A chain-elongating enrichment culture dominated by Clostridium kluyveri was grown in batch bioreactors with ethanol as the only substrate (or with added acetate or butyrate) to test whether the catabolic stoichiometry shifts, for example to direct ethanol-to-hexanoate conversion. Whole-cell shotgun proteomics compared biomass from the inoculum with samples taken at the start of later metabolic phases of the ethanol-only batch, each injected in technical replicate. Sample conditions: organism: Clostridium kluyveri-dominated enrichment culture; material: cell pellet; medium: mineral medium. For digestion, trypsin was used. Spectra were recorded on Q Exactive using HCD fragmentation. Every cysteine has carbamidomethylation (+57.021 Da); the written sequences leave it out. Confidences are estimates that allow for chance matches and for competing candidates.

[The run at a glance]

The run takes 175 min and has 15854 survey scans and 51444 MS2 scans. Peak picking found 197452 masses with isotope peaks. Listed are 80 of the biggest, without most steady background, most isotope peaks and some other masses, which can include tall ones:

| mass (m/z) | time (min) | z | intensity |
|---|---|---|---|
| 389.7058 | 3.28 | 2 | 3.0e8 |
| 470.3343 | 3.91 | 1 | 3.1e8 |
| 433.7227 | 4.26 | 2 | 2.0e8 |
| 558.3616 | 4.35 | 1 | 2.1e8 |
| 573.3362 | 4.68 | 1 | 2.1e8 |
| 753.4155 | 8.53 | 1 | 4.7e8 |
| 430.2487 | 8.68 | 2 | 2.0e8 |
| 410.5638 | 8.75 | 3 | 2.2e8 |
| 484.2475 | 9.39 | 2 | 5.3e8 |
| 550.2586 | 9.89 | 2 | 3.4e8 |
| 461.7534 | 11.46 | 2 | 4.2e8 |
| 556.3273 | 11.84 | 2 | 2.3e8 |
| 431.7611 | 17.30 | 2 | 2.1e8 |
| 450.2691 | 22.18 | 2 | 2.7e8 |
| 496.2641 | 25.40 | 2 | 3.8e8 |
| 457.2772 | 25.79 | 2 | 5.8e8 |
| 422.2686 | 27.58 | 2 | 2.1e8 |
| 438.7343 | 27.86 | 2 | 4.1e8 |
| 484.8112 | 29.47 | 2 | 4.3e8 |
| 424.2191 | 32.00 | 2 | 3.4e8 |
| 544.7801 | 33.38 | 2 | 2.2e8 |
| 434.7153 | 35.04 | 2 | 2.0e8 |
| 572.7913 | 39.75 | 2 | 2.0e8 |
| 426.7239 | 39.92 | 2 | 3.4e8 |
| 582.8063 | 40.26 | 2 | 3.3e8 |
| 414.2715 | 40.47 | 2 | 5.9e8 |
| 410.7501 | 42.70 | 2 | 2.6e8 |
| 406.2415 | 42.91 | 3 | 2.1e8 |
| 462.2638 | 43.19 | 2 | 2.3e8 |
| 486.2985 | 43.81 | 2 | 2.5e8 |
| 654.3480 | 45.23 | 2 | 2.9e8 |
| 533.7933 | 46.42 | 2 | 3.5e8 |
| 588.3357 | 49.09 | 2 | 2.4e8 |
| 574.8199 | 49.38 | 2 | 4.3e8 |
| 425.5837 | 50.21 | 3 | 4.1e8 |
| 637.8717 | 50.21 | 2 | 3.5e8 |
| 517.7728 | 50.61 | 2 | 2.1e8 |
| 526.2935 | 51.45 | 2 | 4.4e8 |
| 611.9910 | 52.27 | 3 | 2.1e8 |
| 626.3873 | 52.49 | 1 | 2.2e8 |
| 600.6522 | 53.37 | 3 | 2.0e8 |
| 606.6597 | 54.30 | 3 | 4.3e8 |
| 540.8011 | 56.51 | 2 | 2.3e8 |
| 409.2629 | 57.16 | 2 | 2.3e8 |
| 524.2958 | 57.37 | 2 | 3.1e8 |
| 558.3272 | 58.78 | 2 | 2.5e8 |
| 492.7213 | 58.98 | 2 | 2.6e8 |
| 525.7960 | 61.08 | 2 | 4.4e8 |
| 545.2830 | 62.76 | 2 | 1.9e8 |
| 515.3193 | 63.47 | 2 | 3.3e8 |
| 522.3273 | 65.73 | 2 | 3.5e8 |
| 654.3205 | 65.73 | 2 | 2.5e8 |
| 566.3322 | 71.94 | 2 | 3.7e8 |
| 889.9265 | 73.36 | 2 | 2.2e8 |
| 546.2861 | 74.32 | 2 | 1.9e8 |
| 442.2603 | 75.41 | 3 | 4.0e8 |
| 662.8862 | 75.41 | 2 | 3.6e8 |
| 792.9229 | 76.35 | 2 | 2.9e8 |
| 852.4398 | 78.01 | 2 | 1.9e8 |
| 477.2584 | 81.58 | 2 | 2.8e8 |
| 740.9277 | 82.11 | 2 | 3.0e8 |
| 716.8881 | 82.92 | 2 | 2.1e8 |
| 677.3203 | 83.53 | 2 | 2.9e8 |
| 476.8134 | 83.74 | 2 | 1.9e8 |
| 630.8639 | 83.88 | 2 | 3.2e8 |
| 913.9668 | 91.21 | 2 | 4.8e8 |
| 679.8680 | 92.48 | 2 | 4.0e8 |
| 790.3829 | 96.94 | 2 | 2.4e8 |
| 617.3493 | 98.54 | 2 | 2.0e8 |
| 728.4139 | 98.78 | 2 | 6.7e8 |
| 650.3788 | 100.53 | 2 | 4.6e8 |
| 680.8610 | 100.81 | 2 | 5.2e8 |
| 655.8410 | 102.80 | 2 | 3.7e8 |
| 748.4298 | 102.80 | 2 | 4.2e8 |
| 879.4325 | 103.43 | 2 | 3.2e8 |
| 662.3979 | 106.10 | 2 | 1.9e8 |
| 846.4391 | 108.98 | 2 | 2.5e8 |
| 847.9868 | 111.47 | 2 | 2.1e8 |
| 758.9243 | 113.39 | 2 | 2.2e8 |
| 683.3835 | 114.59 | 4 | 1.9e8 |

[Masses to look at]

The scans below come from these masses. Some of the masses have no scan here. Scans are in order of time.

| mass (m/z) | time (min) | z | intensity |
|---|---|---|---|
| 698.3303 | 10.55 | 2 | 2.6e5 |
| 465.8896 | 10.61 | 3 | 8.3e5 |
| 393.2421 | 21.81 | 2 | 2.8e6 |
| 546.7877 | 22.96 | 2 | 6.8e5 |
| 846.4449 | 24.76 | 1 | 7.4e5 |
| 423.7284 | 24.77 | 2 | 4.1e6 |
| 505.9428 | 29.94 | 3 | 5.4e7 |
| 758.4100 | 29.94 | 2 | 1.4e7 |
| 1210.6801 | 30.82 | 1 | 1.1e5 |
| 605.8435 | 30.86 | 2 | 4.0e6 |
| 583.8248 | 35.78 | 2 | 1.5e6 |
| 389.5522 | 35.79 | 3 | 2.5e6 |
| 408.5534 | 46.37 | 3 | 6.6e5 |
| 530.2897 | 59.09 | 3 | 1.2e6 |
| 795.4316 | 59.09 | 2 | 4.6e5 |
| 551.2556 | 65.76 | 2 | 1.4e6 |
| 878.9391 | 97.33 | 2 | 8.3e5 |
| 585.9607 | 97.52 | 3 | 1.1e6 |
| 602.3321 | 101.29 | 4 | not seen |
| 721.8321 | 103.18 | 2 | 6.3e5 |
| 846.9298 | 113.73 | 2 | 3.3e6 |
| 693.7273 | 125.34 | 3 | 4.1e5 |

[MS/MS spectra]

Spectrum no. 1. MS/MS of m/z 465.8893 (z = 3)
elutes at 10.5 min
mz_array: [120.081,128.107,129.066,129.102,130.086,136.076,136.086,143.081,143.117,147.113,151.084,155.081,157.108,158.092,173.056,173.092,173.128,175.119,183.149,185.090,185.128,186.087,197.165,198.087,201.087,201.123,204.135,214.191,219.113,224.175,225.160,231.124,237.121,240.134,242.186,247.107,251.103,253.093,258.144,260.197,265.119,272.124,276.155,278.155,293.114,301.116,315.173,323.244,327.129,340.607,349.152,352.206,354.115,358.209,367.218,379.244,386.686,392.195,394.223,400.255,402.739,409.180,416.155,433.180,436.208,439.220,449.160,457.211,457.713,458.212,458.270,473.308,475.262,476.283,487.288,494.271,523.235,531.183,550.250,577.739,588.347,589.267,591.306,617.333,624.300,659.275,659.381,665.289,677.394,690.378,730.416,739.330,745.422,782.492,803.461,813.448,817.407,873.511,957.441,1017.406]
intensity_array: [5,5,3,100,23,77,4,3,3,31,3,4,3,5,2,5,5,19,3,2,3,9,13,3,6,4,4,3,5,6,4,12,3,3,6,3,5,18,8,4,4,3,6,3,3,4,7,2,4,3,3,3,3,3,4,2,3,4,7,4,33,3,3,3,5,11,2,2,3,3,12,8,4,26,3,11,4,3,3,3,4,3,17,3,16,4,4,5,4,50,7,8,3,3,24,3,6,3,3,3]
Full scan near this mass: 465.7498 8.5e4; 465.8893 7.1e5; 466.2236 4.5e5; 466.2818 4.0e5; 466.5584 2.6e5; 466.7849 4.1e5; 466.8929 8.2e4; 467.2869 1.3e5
Ranked matches: {"LKHDYN[Deamidated]GQYEK": "firm, 99%"}
Assigned peaks: 129.102 y1-18, 130.086 y1-17, 136.076 imm. Y, 147.113 y1, 214.191 a2, 224.175 b2-18, 225.160 b2-17, 242.186 b2, 258.144 y2-18, 276.155 y2, 301.116 internal N[Deamidated]GQ, 349.152 internal GQY, 379.244 b3, 386.686 b6(2+), 416.155 internal HDY, 439.220 y3, 494.271 b4, 531.183 internal HDYN[Deamidated], 550.250 y4-17, 577.739 y9(2+), 624.300 y5, 739.330 y6, 957.441 b8, 1017.406 y8

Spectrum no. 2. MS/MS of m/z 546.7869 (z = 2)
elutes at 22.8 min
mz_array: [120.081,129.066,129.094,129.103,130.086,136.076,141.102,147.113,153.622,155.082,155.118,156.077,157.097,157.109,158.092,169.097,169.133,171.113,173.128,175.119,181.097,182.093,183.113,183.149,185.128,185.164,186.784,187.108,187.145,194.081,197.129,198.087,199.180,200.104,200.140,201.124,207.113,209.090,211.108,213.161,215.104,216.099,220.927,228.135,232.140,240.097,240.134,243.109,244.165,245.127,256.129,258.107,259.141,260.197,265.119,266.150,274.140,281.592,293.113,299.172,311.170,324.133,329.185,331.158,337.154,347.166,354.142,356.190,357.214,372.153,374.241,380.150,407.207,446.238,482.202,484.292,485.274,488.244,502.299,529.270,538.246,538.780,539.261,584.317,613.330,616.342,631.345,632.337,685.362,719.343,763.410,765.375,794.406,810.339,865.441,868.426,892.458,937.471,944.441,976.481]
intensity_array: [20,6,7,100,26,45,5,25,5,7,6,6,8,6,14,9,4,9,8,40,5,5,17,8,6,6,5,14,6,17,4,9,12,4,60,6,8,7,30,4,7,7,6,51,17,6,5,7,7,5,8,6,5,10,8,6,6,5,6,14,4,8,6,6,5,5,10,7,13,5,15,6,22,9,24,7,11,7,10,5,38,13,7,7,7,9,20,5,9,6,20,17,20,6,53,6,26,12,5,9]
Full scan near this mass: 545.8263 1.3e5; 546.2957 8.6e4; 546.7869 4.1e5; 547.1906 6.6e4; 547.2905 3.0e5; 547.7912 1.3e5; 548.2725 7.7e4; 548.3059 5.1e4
Ranked matches: {"VQAYEQNLK": "firm, 99%"}
Assigned peaks: 129.103 y1-18, 130.086 y1-17, 136.076 imm. Y, 147.113 y1, 200.140 a2, 211.108 b2-17, 228.135 b2, 260.197 y2, 299.172 b3, 354.142 internal EQN-18, 357.214 y3-17, 372.153 internal EQN, 374.241 y3, 484.292 y4-18, 485.274 y4-17, 488.244 y8-18(2+), 502.299 y4, 613.330 y5-18, 631.345 y5, 719.343 b6, 794.406 y6, 865.441 y7, 976.481 y8-17

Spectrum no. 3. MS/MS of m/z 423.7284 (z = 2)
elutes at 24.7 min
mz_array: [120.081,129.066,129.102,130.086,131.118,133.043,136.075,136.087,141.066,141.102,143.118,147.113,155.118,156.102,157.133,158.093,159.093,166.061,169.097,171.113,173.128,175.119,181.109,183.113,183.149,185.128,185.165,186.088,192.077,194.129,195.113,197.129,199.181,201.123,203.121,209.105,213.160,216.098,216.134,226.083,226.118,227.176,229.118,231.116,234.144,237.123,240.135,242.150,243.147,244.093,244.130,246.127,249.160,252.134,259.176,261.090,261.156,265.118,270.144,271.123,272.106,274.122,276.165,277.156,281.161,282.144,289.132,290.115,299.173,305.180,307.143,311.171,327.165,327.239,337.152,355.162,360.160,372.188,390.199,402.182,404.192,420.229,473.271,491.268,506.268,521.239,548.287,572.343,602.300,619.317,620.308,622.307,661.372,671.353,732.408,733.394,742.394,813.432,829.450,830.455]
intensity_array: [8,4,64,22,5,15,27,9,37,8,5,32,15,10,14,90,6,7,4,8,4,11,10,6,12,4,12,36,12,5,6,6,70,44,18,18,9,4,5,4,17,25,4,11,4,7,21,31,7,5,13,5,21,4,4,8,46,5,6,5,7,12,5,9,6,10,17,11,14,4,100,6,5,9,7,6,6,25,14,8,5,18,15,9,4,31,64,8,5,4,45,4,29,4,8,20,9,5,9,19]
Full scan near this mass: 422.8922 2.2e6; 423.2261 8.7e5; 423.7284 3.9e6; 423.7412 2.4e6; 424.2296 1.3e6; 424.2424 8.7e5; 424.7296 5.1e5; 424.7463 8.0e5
Ranked matches: {"NALQICK": "firm, 99%"}
Assigned peaks: 129.102 y1-18, 130.086 y1-17, 133.043 imm. C(cam), 147.113 y1, 158.093 a2, 186.088 b2, 281.161 b3-18, 282.144 b3-17, 289.132 y2-18, 290.115 y2-17, 299.173 b3, 307.143 y2, 402.182 internal QIC, 420.229 y3, 548.287 y4, 661.372 y5, 732.408 y6

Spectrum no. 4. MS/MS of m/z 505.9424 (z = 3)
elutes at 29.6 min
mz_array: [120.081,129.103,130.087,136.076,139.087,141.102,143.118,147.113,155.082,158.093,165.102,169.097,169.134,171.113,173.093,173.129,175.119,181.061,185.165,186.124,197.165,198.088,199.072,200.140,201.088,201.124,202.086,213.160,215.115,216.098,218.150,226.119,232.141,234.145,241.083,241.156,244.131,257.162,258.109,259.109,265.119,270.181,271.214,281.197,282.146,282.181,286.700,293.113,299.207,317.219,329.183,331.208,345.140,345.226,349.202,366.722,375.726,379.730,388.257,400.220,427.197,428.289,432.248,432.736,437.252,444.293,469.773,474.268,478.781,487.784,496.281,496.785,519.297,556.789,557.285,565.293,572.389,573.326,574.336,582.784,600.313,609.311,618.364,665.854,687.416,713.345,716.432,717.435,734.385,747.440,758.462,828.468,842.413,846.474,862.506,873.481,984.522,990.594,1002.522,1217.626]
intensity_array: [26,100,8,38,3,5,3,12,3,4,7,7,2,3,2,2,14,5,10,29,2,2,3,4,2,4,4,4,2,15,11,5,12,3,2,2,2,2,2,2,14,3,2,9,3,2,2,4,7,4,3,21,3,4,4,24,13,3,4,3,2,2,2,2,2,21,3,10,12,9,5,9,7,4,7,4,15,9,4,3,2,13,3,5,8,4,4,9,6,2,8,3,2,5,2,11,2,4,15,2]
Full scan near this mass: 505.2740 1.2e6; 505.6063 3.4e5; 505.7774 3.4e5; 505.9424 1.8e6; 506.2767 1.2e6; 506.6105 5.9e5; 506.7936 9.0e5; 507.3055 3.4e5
Ranked matches: {"GKISQEDADKIVGR": "firm, 99%"}
Assigned peaks: 141.102 b3-18(2+), 158.093 y1-17, 169.097 b2-17, 175.119 y1, 186.124 b2, 215.115 y2-17, 232.141 y2, 270.181 internal IVG, 271.214 a3, 281.197 b3-18, 282.181 b3-17, 286.700 y5(2+), 299.207 b3, 329.183 internal ISQ, 331.208 y3, 345.140 internal SQE, 379.730 y7(2+), 444.293 y4, 556.789 y10-18(2+), 557.285 y10-17(2+), 572.389 y5, 609.311 y11(2+), 665.854 y12(2+), 687.416 y6, 873.481 y8, 1002.522 y9

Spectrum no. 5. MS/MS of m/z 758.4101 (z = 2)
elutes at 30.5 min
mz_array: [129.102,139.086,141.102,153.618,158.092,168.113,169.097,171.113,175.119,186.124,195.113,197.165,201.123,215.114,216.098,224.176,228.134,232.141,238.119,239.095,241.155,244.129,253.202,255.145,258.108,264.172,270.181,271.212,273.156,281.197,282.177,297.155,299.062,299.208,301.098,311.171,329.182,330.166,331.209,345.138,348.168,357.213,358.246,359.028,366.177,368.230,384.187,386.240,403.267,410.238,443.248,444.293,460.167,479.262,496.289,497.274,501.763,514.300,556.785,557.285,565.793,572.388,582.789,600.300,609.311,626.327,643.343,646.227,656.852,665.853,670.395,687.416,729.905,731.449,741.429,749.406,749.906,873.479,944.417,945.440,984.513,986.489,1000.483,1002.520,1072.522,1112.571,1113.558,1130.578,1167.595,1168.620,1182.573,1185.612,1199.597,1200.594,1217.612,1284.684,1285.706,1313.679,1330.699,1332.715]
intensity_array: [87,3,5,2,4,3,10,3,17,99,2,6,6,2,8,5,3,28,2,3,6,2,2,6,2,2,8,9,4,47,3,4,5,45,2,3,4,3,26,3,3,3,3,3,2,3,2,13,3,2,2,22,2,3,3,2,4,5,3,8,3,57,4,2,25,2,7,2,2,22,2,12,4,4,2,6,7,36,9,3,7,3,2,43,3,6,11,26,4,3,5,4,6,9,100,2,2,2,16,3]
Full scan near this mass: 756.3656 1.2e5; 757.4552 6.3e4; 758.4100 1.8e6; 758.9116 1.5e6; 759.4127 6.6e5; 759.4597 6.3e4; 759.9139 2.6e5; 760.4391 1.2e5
Same neutral mass as scan 4, in a different charge state. Recurring here: that scan's y3, y4, y5, y6, y8, y9, y11(2+) and y12(2+).
Ranked matches: {"GKISQEDADKIVGR": "firm, 99%"}
Assigned peaks: 158.092 y1-17, 168.113 b2-18, 169.097 b2-17, 175.119 y1, 186.124 b2, 201.123 internal IS, 215.114 y2-17, 216.098 internal SQ, 232.141 y2, 244.129 internal DK, 258.108 internal QE, 270.181 internal IVG, 271.212 a3, 281.197 b3-18, 299.208 b3, 311.171 internal ISQ-18, 329.182 internal ISQ, 331.209 y3, 345.138 internal SQE, 357.213 internal DKI, 358.246 a4, 368.230 b4-18, 386.240 b4, 444.293 y4, 460.167 internal SQED, 496.289 b5-18, 497.274 b5-17, 501.763 y9(2+), 514.300 b5, 556.785 y10-18(2+), 557.285 y10-17(2+), 565.793 y10(2+), 572.388 y5, 600.300 y11-18(2+), 609.311 y11(2+), 643.343 b6, 656.852 y12-18(2+), 665.853 y12(2+), 670.395 y6-17, 687.416 y6, 729.905 y13(2+), 741.429 y7-17, 749.406 precursor-18(2+), 749.906 precursor-18(2+) 13C, 873.479 y8, 984.513 y9-18, 1002.520 y9, 1072.522 b10, 1112.571 y10-18, 1113.558 y10-17, 1130.578 y10, 1167.595 b11-18, 1185.612 b11, 1199.597 y11-18, 1200.594 y11-17, 1217.612 y11, 1284.684 b12, 1313.679 y12-17, 1330.699 y12

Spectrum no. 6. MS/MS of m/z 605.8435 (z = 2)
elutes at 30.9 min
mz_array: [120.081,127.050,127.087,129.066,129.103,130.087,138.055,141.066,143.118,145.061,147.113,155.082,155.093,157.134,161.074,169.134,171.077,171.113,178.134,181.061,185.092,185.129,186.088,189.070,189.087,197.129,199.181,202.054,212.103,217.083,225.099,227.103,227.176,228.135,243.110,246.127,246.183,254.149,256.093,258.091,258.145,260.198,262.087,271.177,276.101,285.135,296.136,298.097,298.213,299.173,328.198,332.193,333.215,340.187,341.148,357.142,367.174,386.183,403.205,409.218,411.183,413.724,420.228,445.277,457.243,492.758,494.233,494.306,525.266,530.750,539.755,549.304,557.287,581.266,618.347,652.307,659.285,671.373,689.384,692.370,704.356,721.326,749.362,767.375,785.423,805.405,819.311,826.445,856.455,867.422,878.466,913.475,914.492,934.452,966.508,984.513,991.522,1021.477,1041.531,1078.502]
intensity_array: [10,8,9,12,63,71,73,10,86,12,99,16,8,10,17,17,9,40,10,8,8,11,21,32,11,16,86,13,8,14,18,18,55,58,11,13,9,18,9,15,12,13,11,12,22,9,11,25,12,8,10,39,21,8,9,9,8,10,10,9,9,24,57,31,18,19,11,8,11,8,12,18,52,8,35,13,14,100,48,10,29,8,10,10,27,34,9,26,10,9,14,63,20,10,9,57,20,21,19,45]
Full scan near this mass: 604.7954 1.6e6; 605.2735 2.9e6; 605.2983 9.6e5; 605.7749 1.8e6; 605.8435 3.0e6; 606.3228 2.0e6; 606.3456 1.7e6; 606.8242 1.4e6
Ranked matches: {"ILASHAGLDSVK": "firm, 99%"}
Assigned peaks: 129.103 y1-18, 130.087 y1-17, 147.113 y1, 199.181 a2, 227.176 b2, 246.183 y2, 296.136 internal ASH, 298.213 b3, 333.215 y3, 367.174 internal ASHA, 409.218 internal LASH, 413.724 y8(2+), 457.243 y9(2+), 492.758 y10(2+), 549.304 y11(2+), 618.347 y6, 671.373 y7-18, 689.384 y7, 826.445 y8, 878.466 b9, 913.475 y9, 966.508 y10-18, 984.513 y10

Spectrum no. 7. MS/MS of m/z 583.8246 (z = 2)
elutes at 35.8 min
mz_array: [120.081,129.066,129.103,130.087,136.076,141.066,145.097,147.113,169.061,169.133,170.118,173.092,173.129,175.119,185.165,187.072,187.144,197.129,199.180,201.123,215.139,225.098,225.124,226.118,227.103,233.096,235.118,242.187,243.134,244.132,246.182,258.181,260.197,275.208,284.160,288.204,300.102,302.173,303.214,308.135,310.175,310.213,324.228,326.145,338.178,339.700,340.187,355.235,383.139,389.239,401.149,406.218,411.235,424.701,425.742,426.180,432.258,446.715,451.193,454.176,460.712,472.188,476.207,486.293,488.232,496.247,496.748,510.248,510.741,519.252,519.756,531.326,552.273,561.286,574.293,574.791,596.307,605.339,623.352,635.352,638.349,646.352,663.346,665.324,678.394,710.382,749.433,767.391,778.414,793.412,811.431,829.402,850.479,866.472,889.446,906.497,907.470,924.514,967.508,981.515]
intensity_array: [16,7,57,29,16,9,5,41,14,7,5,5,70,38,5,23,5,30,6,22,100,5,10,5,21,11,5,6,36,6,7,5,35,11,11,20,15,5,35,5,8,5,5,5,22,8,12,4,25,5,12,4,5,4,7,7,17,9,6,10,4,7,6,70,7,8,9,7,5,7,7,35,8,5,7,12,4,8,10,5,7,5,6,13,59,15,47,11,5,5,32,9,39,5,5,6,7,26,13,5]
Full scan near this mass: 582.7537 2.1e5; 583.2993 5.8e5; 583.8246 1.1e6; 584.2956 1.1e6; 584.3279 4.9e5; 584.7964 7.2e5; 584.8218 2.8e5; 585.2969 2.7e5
Ranked matches: {"ELLTSHPEIK": "firm, 99%"}
Assigned peaks: 129.103 y1-18, 130.087 y1-17, 147.113 y1, 215.139 a2, 225.124 b2-18, 242.187 y2-18, 243.134 b2, 260.197 y2, 284.160 internal LTS-18, 302.173 internal LTS, 308.135 internal TSH-18, 326.145 internal TSH, 340.187 internal PEI, 389.239 y3, 406.218 y7(2+), 451.193 internal SHPE, 486.293 y4, 605.339 y5-18, 623.352 y5, 663.346 b6-18, 710.382 y6, 778.414 b7, 811.431 y7, 889.446 b8-18, 906.497 y8-18, 924.514 y8

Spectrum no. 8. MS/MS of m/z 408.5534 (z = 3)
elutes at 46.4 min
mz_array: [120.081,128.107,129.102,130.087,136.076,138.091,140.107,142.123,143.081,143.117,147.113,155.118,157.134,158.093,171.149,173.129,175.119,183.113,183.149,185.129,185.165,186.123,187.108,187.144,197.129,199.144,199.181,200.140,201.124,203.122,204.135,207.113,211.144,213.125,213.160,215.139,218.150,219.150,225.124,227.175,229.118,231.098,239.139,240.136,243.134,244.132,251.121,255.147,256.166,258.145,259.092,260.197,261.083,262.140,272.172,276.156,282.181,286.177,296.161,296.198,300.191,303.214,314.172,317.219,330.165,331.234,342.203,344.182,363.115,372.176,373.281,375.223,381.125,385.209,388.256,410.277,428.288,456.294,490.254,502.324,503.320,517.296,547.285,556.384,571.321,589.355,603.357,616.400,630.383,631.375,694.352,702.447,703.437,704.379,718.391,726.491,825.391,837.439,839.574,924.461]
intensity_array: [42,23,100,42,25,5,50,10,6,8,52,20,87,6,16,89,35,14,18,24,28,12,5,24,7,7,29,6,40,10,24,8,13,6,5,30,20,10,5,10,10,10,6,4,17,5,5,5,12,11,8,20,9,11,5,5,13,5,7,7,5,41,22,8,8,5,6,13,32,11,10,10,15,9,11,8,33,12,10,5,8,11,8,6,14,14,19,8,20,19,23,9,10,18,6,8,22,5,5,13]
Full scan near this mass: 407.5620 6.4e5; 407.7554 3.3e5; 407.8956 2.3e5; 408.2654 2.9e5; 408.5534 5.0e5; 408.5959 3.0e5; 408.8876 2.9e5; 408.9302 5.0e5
Ranked matches: not identified

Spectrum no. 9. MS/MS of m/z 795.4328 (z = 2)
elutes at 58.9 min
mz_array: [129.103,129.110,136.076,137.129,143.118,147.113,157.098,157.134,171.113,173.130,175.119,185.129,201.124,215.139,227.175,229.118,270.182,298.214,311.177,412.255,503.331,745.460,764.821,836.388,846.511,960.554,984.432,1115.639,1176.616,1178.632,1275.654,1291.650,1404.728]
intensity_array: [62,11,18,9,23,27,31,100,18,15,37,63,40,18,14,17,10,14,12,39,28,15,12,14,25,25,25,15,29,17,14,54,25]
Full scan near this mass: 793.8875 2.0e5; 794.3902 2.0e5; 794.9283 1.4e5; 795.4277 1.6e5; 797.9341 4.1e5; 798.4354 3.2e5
Ranked matches: {"AIIDSENTIESIKR at M+1": "firm, 99%"}
Assigned peaks: 157.134 a2, 173.130 internal SI-28, 175.119 y1, 185.129 b2, 201.124 internal SI, 215.139 internal TI, 227.175 internal II, 229.118 internal ID, 298.214 b3, 503.331 y4, 745.460 y6, 846.511 y7, 960.554 y8, 1176.616 y10, 1291.650 y11, 1404.728 y12

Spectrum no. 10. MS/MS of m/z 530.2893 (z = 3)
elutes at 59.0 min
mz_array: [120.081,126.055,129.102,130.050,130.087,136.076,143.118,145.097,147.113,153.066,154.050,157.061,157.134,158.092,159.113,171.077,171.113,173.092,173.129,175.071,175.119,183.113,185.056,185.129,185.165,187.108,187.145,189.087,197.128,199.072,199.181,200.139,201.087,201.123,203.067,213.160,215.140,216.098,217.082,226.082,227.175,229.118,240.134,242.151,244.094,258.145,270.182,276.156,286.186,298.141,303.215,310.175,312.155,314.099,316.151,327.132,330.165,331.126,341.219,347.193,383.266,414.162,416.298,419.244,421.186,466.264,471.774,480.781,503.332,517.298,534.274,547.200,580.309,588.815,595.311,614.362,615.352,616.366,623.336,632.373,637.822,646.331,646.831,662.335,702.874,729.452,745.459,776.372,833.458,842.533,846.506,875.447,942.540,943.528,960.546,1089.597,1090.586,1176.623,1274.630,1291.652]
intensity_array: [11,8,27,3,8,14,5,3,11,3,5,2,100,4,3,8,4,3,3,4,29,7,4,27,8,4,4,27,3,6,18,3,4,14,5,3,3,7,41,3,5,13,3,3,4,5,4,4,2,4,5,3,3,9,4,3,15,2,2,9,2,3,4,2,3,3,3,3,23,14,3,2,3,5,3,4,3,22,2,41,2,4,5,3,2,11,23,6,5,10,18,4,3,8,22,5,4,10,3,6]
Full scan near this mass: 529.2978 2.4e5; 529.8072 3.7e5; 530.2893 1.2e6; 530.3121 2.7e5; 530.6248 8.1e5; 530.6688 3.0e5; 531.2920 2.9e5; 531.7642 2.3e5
Ranked matches: {"AIIDSENTIESIKR": "firm, 99%"}
Assigned peaks: 157.134 a2, 158.092 y1-17, 173.129 internal SI-28, 175.071 internal DS-28, 175.119 y1, 183.113 internal SI-18, 185.056 internal DS-18, 185.129 b2, 187.145 internal TI-28, 189.087 internal SE-28, 197.128 internal TI-18, 199.072 internal SE-18, 199.181 internal II-28, 200.139 y3-17(2+), 201.123 internal SI, 203.067 internal DS, 215.140 internal TI, 216.098 internal NT, 217.082 internal SE, 226.082 internal EN-18, 227.175 internal II, 229.118 internal ID, 244.094 internal EN, 286.186 y2-17, 298.141 internal IDS-18, 303.215 y2, 312.155 internal IES-18, 316.151 internal IDS, 330.165 internal IES, 331.126 internal SEN, 416.298 y3, 471.774 y8-18(2+), 480.781 y8(2+), 503.332 y4, 580.309 y10-17(2+), 588.815 y10(2+), 614.362 y5-18, 615.352 y5-17, 632.373 y5, 637.822 y11-17(2+), 646.331 y11(2+), 646.831 y11(2+) 13C, 702.874 y12(2+), 745.459 y6, 846.506 y7, 942.540 y8-18, 943.528 y8-17, 960.546 y8, 1089.597 y9, 1176.623 y10, 1274.630 y11-17, 1291.652 y11

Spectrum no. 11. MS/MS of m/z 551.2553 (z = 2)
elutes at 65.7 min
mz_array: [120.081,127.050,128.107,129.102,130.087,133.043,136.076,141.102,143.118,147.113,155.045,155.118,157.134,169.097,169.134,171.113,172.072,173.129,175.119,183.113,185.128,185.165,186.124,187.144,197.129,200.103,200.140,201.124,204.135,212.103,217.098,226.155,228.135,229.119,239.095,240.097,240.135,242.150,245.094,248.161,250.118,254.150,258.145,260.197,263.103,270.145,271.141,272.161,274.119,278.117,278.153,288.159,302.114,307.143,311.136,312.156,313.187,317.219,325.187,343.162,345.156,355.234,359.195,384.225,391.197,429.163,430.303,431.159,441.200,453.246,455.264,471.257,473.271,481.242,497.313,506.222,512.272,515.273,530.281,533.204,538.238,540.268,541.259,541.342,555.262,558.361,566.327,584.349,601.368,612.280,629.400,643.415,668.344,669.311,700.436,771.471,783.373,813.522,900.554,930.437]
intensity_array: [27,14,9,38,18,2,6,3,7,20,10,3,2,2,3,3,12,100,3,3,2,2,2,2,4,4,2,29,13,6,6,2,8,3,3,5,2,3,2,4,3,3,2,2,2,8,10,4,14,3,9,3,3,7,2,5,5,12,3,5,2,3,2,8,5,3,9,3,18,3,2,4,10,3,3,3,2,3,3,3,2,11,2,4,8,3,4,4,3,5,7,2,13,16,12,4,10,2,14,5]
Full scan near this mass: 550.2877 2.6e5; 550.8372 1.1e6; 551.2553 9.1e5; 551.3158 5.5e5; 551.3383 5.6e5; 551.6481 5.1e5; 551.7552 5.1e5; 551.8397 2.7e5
Ranked matches: {"GNFDLNYMK": "firm, 99%"}
Assigned peaks: 120.081 imm. F, 129.102 y1-18, 130.087 y1-17, 136.076 imm. Y, 147.113 y1, 155.045 b2-17, 172.072 b2, 278.153 y2, 302.114 b3-17, 538.238 y4-17, 555.262 y4, 668.344 y5, 783.373 y6, 930.437 y7

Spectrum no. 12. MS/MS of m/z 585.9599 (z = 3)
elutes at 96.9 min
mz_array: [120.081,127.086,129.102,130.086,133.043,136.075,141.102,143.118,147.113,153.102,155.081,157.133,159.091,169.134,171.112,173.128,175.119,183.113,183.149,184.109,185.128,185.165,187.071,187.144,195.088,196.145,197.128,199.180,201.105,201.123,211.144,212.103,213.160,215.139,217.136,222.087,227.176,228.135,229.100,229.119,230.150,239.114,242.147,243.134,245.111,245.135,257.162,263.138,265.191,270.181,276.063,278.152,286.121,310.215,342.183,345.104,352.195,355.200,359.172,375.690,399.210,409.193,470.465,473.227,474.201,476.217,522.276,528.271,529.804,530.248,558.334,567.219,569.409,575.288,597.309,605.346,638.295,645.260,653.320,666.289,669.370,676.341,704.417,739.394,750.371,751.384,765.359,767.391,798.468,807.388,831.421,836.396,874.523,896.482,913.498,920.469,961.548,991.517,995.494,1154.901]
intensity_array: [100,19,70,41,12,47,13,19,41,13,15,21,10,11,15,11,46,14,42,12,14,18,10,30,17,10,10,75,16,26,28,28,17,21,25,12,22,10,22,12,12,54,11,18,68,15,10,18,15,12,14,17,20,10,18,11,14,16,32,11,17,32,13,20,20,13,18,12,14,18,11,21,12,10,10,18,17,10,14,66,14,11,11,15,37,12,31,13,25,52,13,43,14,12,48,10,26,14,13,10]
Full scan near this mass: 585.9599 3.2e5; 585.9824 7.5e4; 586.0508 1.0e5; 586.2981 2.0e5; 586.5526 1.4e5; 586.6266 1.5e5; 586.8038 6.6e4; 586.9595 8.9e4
Ranked matches: {"KYDCVVAIGPMIMMK": "firm, 99%"}
Assigned peaks: 129.102 y1-18, 130.086 y1-17, 133.043 imm. C(cam), 136.075 imm. Y, 147.113 y1, 270.181 internal VVA, 278.152 y2, 286.121 internal GPM, 342.183 internal PMI, 359.172 internal CVV, 375.690 y6(2+), 409.193 y3, 473.227 internal PMIM, 474.201 internal DCVV, 522.276 y4, 567.219 b4, 638.295 a5, 653.320 y5, 666.289 b5, 750.371 y6, 765.359 b6, 807.388 y7, 836.396 b7, 920.469 y8, 991.517 y9

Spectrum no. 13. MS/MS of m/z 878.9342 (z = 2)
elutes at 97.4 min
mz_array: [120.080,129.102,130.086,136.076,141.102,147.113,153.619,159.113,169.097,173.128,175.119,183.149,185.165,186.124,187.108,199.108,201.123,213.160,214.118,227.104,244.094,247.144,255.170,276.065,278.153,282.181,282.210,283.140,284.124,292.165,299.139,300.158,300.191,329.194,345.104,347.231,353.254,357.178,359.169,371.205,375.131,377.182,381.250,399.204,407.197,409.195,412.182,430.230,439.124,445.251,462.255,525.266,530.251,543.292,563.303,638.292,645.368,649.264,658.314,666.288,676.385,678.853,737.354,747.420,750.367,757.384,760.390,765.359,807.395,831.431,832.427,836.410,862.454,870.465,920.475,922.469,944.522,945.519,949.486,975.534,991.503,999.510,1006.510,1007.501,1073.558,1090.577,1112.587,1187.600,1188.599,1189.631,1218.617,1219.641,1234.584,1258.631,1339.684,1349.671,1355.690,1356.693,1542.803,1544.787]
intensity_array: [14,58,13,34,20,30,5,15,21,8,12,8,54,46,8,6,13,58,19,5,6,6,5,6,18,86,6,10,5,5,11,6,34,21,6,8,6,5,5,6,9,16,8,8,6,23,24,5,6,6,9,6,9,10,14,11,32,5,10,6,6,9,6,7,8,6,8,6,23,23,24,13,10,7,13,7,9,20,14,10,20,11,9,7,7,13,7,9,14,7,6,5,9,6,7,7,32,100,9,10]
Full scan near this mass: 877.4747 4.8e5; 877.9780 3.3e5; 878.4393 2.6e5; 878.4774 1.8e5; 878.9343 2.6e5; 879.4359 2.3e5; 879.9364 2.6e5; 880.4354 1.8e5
Ranked matches: {"KYDCVVAIGPMIMMK at M+1": "firm, 99%"}
Assigned peaks: 129.102 y1-18, 130.086 y1-17, 136.076 imm. Y, 147.113 y1, 278.153 y2, 292.165 b2, 407.197 b3, 409.195 y3, 638.292 a5, 649.264 b5-17, 666.288 b5, 750.367 y6, 765.359 b6, 807.395 y7, 836.410 b7, 920.475 y8, 949.486 b8, 991.503 y9, 1006.510 b9, 1073.558 y10-17, 1090.577 y10, 1189.631 y11, 1234.584 b11, 1349.671 y12

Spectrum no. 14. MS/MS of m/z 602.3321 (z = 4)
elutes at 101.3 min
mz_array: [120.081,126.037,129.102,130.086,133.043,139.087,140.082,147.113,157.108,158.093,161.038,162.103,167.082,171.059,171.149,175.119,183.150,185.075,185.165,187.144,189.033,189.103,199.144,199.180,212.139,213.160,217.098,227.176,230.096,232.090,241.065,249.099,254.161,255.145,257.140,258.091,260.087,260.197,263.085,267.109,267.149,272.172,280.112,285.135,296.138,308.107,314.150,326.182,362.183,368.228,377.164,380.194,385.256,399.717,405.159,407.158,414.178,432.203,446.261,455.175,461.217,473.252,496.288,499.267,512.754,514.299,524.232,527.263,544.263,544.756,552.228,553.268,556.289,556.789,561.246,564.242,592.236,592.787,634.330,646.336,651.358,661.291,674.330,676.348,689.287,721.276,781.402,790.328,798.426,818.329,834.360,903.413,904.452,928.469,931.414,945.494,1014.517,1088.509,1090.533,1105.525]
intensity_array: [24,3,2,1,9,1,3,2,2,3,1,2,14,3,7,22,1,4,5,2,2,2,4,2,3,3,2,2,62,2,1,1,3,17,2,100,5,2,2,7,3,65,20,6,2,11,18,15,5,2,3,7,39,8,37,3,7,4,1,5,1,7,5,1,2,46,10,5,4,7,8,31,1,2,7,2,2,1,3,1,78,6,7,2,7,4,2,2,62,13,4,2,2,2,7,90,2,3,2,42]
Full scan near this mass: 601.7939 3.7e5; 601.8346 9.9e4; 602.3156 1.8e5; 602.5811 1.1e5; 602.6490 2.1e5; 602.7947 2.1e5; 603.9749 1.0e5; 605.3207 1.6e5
Ranked matches: {"VVVLLGQNHDKLWDITEGELK": "good, 90%"}
Assigned peaks: 129.102 y1-18, 130.086 y1-17, 147.113 y1, 171.149 a2, 199.144 b2, 260.197 y2, 446.261 y4, 676.348 y6, 1090.533 y9

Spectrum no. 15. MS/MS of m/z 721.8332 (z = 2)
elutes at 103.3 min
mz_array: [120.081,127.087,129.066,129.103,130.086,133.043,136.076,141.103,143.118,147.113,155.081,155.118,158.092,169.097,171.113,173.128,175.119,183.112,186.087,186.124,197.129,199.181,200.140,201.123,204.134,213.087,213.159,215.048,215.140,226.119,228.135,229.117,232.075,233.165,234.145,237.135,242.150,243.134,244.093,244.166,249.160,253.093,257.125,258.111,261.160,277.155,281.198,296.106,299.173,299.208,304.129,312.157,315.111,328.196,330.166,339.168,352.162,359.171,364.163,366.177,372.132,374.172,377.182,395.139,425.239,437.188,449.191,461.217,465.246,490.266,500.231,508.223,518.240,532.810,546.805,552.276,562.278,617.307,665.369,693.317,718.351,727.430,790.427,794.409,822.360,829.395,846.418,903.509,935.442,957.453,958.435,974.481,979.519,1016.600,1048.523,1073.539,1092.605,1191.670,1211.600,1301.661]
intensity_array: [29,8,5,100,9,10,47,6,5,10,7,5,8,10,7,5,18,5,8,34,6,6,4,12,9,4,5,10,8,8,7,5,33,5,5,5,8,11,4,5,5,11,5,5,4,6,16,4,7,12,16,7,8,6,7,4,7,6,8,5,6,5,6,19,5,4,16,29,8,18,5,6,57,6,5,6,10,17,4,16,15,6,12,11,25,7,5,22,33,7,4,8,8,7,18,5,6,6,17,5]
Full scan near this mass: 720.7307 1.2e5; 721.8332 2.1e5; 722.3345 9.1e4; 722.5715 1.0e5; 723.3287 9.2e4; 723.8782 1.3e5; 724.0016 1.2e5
Ranked matches: {"ACYLIEMLGCGR": "firm, 99%"}
Assigned peaks: 133.043 imm. C(cam), 136.076 imm. Y, 158.092 y1-17, 175.119 y1, 232.075 b2, 374.172 internal IEM, 395.139 b3, 437.188 internal CYL, 449.191 y4, 508.223 b4, 562.278 y5, 693.317 y6, 822.360 y7, 935.442 y8, 1048.523 y9, 1211.600 y10

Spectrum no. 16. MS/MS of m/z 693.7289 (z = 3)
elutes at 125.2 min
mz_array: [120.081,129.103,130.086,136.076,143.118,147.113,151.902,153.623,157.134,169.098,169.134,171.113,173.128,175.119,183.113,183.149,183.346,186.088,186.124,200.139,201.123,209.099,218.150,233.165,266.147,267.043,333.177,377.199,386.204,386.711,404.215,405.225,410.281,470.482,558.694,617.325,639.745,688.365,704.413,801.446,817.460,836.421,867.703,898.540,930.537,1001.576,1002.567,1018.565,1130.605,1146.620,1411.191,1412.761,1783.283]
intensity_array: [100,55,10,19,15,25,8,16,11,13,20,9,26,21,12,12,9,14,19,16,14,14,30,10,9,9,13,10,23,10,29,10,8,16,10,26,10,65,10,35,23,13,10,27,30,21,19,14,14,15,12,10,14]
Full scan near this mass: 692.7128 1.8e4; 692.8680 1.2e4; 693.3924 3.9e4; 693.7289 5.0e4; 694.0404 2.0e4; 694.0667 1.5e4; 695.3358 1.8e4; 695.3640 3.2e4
Ranked matches: {"KFINSLNLFSLLANVADAK at M+1": "firm, 99%"}
Assigned peaks: 120.081 imm. F, 129.103 y1-18, 130.086 y1-17, 143.118 internal VA-28, 147.113 y1, 171.113 internal VA, 186.088 internal AN, 186.124 b3-18(2+), 200.139 y2-18, 201.123 y2-17, 218.150 y2, 333.177 y3, 386.204 y4-18, 404.215 y4, 617.325 y6, 688.365 y7, 801.446 y8, 817.460 b7, 930.537 b8, 1001.576 y10, 1130.605 y11-18, 1146.620 b10-18

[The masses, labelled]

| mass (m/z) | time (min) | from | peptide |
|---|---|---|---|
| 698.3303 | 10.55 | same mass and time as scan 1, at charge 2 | LKHDYN[Deamidated]GQYEK |
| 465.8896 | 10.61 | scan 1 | LKHDYN[Deamidated]GQYEK |
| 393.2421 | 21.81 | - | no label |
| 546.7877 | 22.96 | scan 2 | VQAYEQNLK |
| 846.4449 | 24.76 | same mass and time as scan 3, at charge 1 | NALQICK |
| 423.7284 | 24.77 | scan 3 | NALQICK |
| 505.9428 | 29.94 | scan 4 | GKISQEDADKIVGR |
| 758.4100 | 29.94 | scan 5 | GKISQEDADKIVGR |
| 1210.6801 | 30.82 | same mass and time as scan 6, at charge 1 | ILASHAGLDSVK |
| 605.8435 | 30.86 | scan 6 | ILASHAGLDSVK |
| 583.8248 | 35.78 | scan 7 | ELLTSHPEIK |
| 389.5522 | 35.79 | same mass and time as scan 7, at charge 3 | ELLTSHPEIK |
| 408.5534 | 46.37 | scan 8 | no label |
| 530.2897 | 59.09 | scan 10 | AIIDSENTIESIKR |
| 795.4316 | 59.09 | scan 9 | AIIDSENTIESIKR at M+1 |
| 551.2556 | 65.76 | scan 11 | GNFDLNYMK |
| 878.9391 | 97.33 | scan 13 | KYDCVVAIGPMIMMK at M+1 |
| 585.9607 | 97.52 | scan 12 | KYDCVVAIGPMIMMK |
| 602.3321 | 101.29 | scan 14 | VVVLLGQNHDKLWDITEGELK |
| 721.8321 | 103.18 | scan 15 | ACYLIEMLGCGR |
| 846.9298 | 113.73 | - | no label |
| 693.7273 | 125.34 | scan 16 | KFINSLNLFSLLANVADAK at M+1 |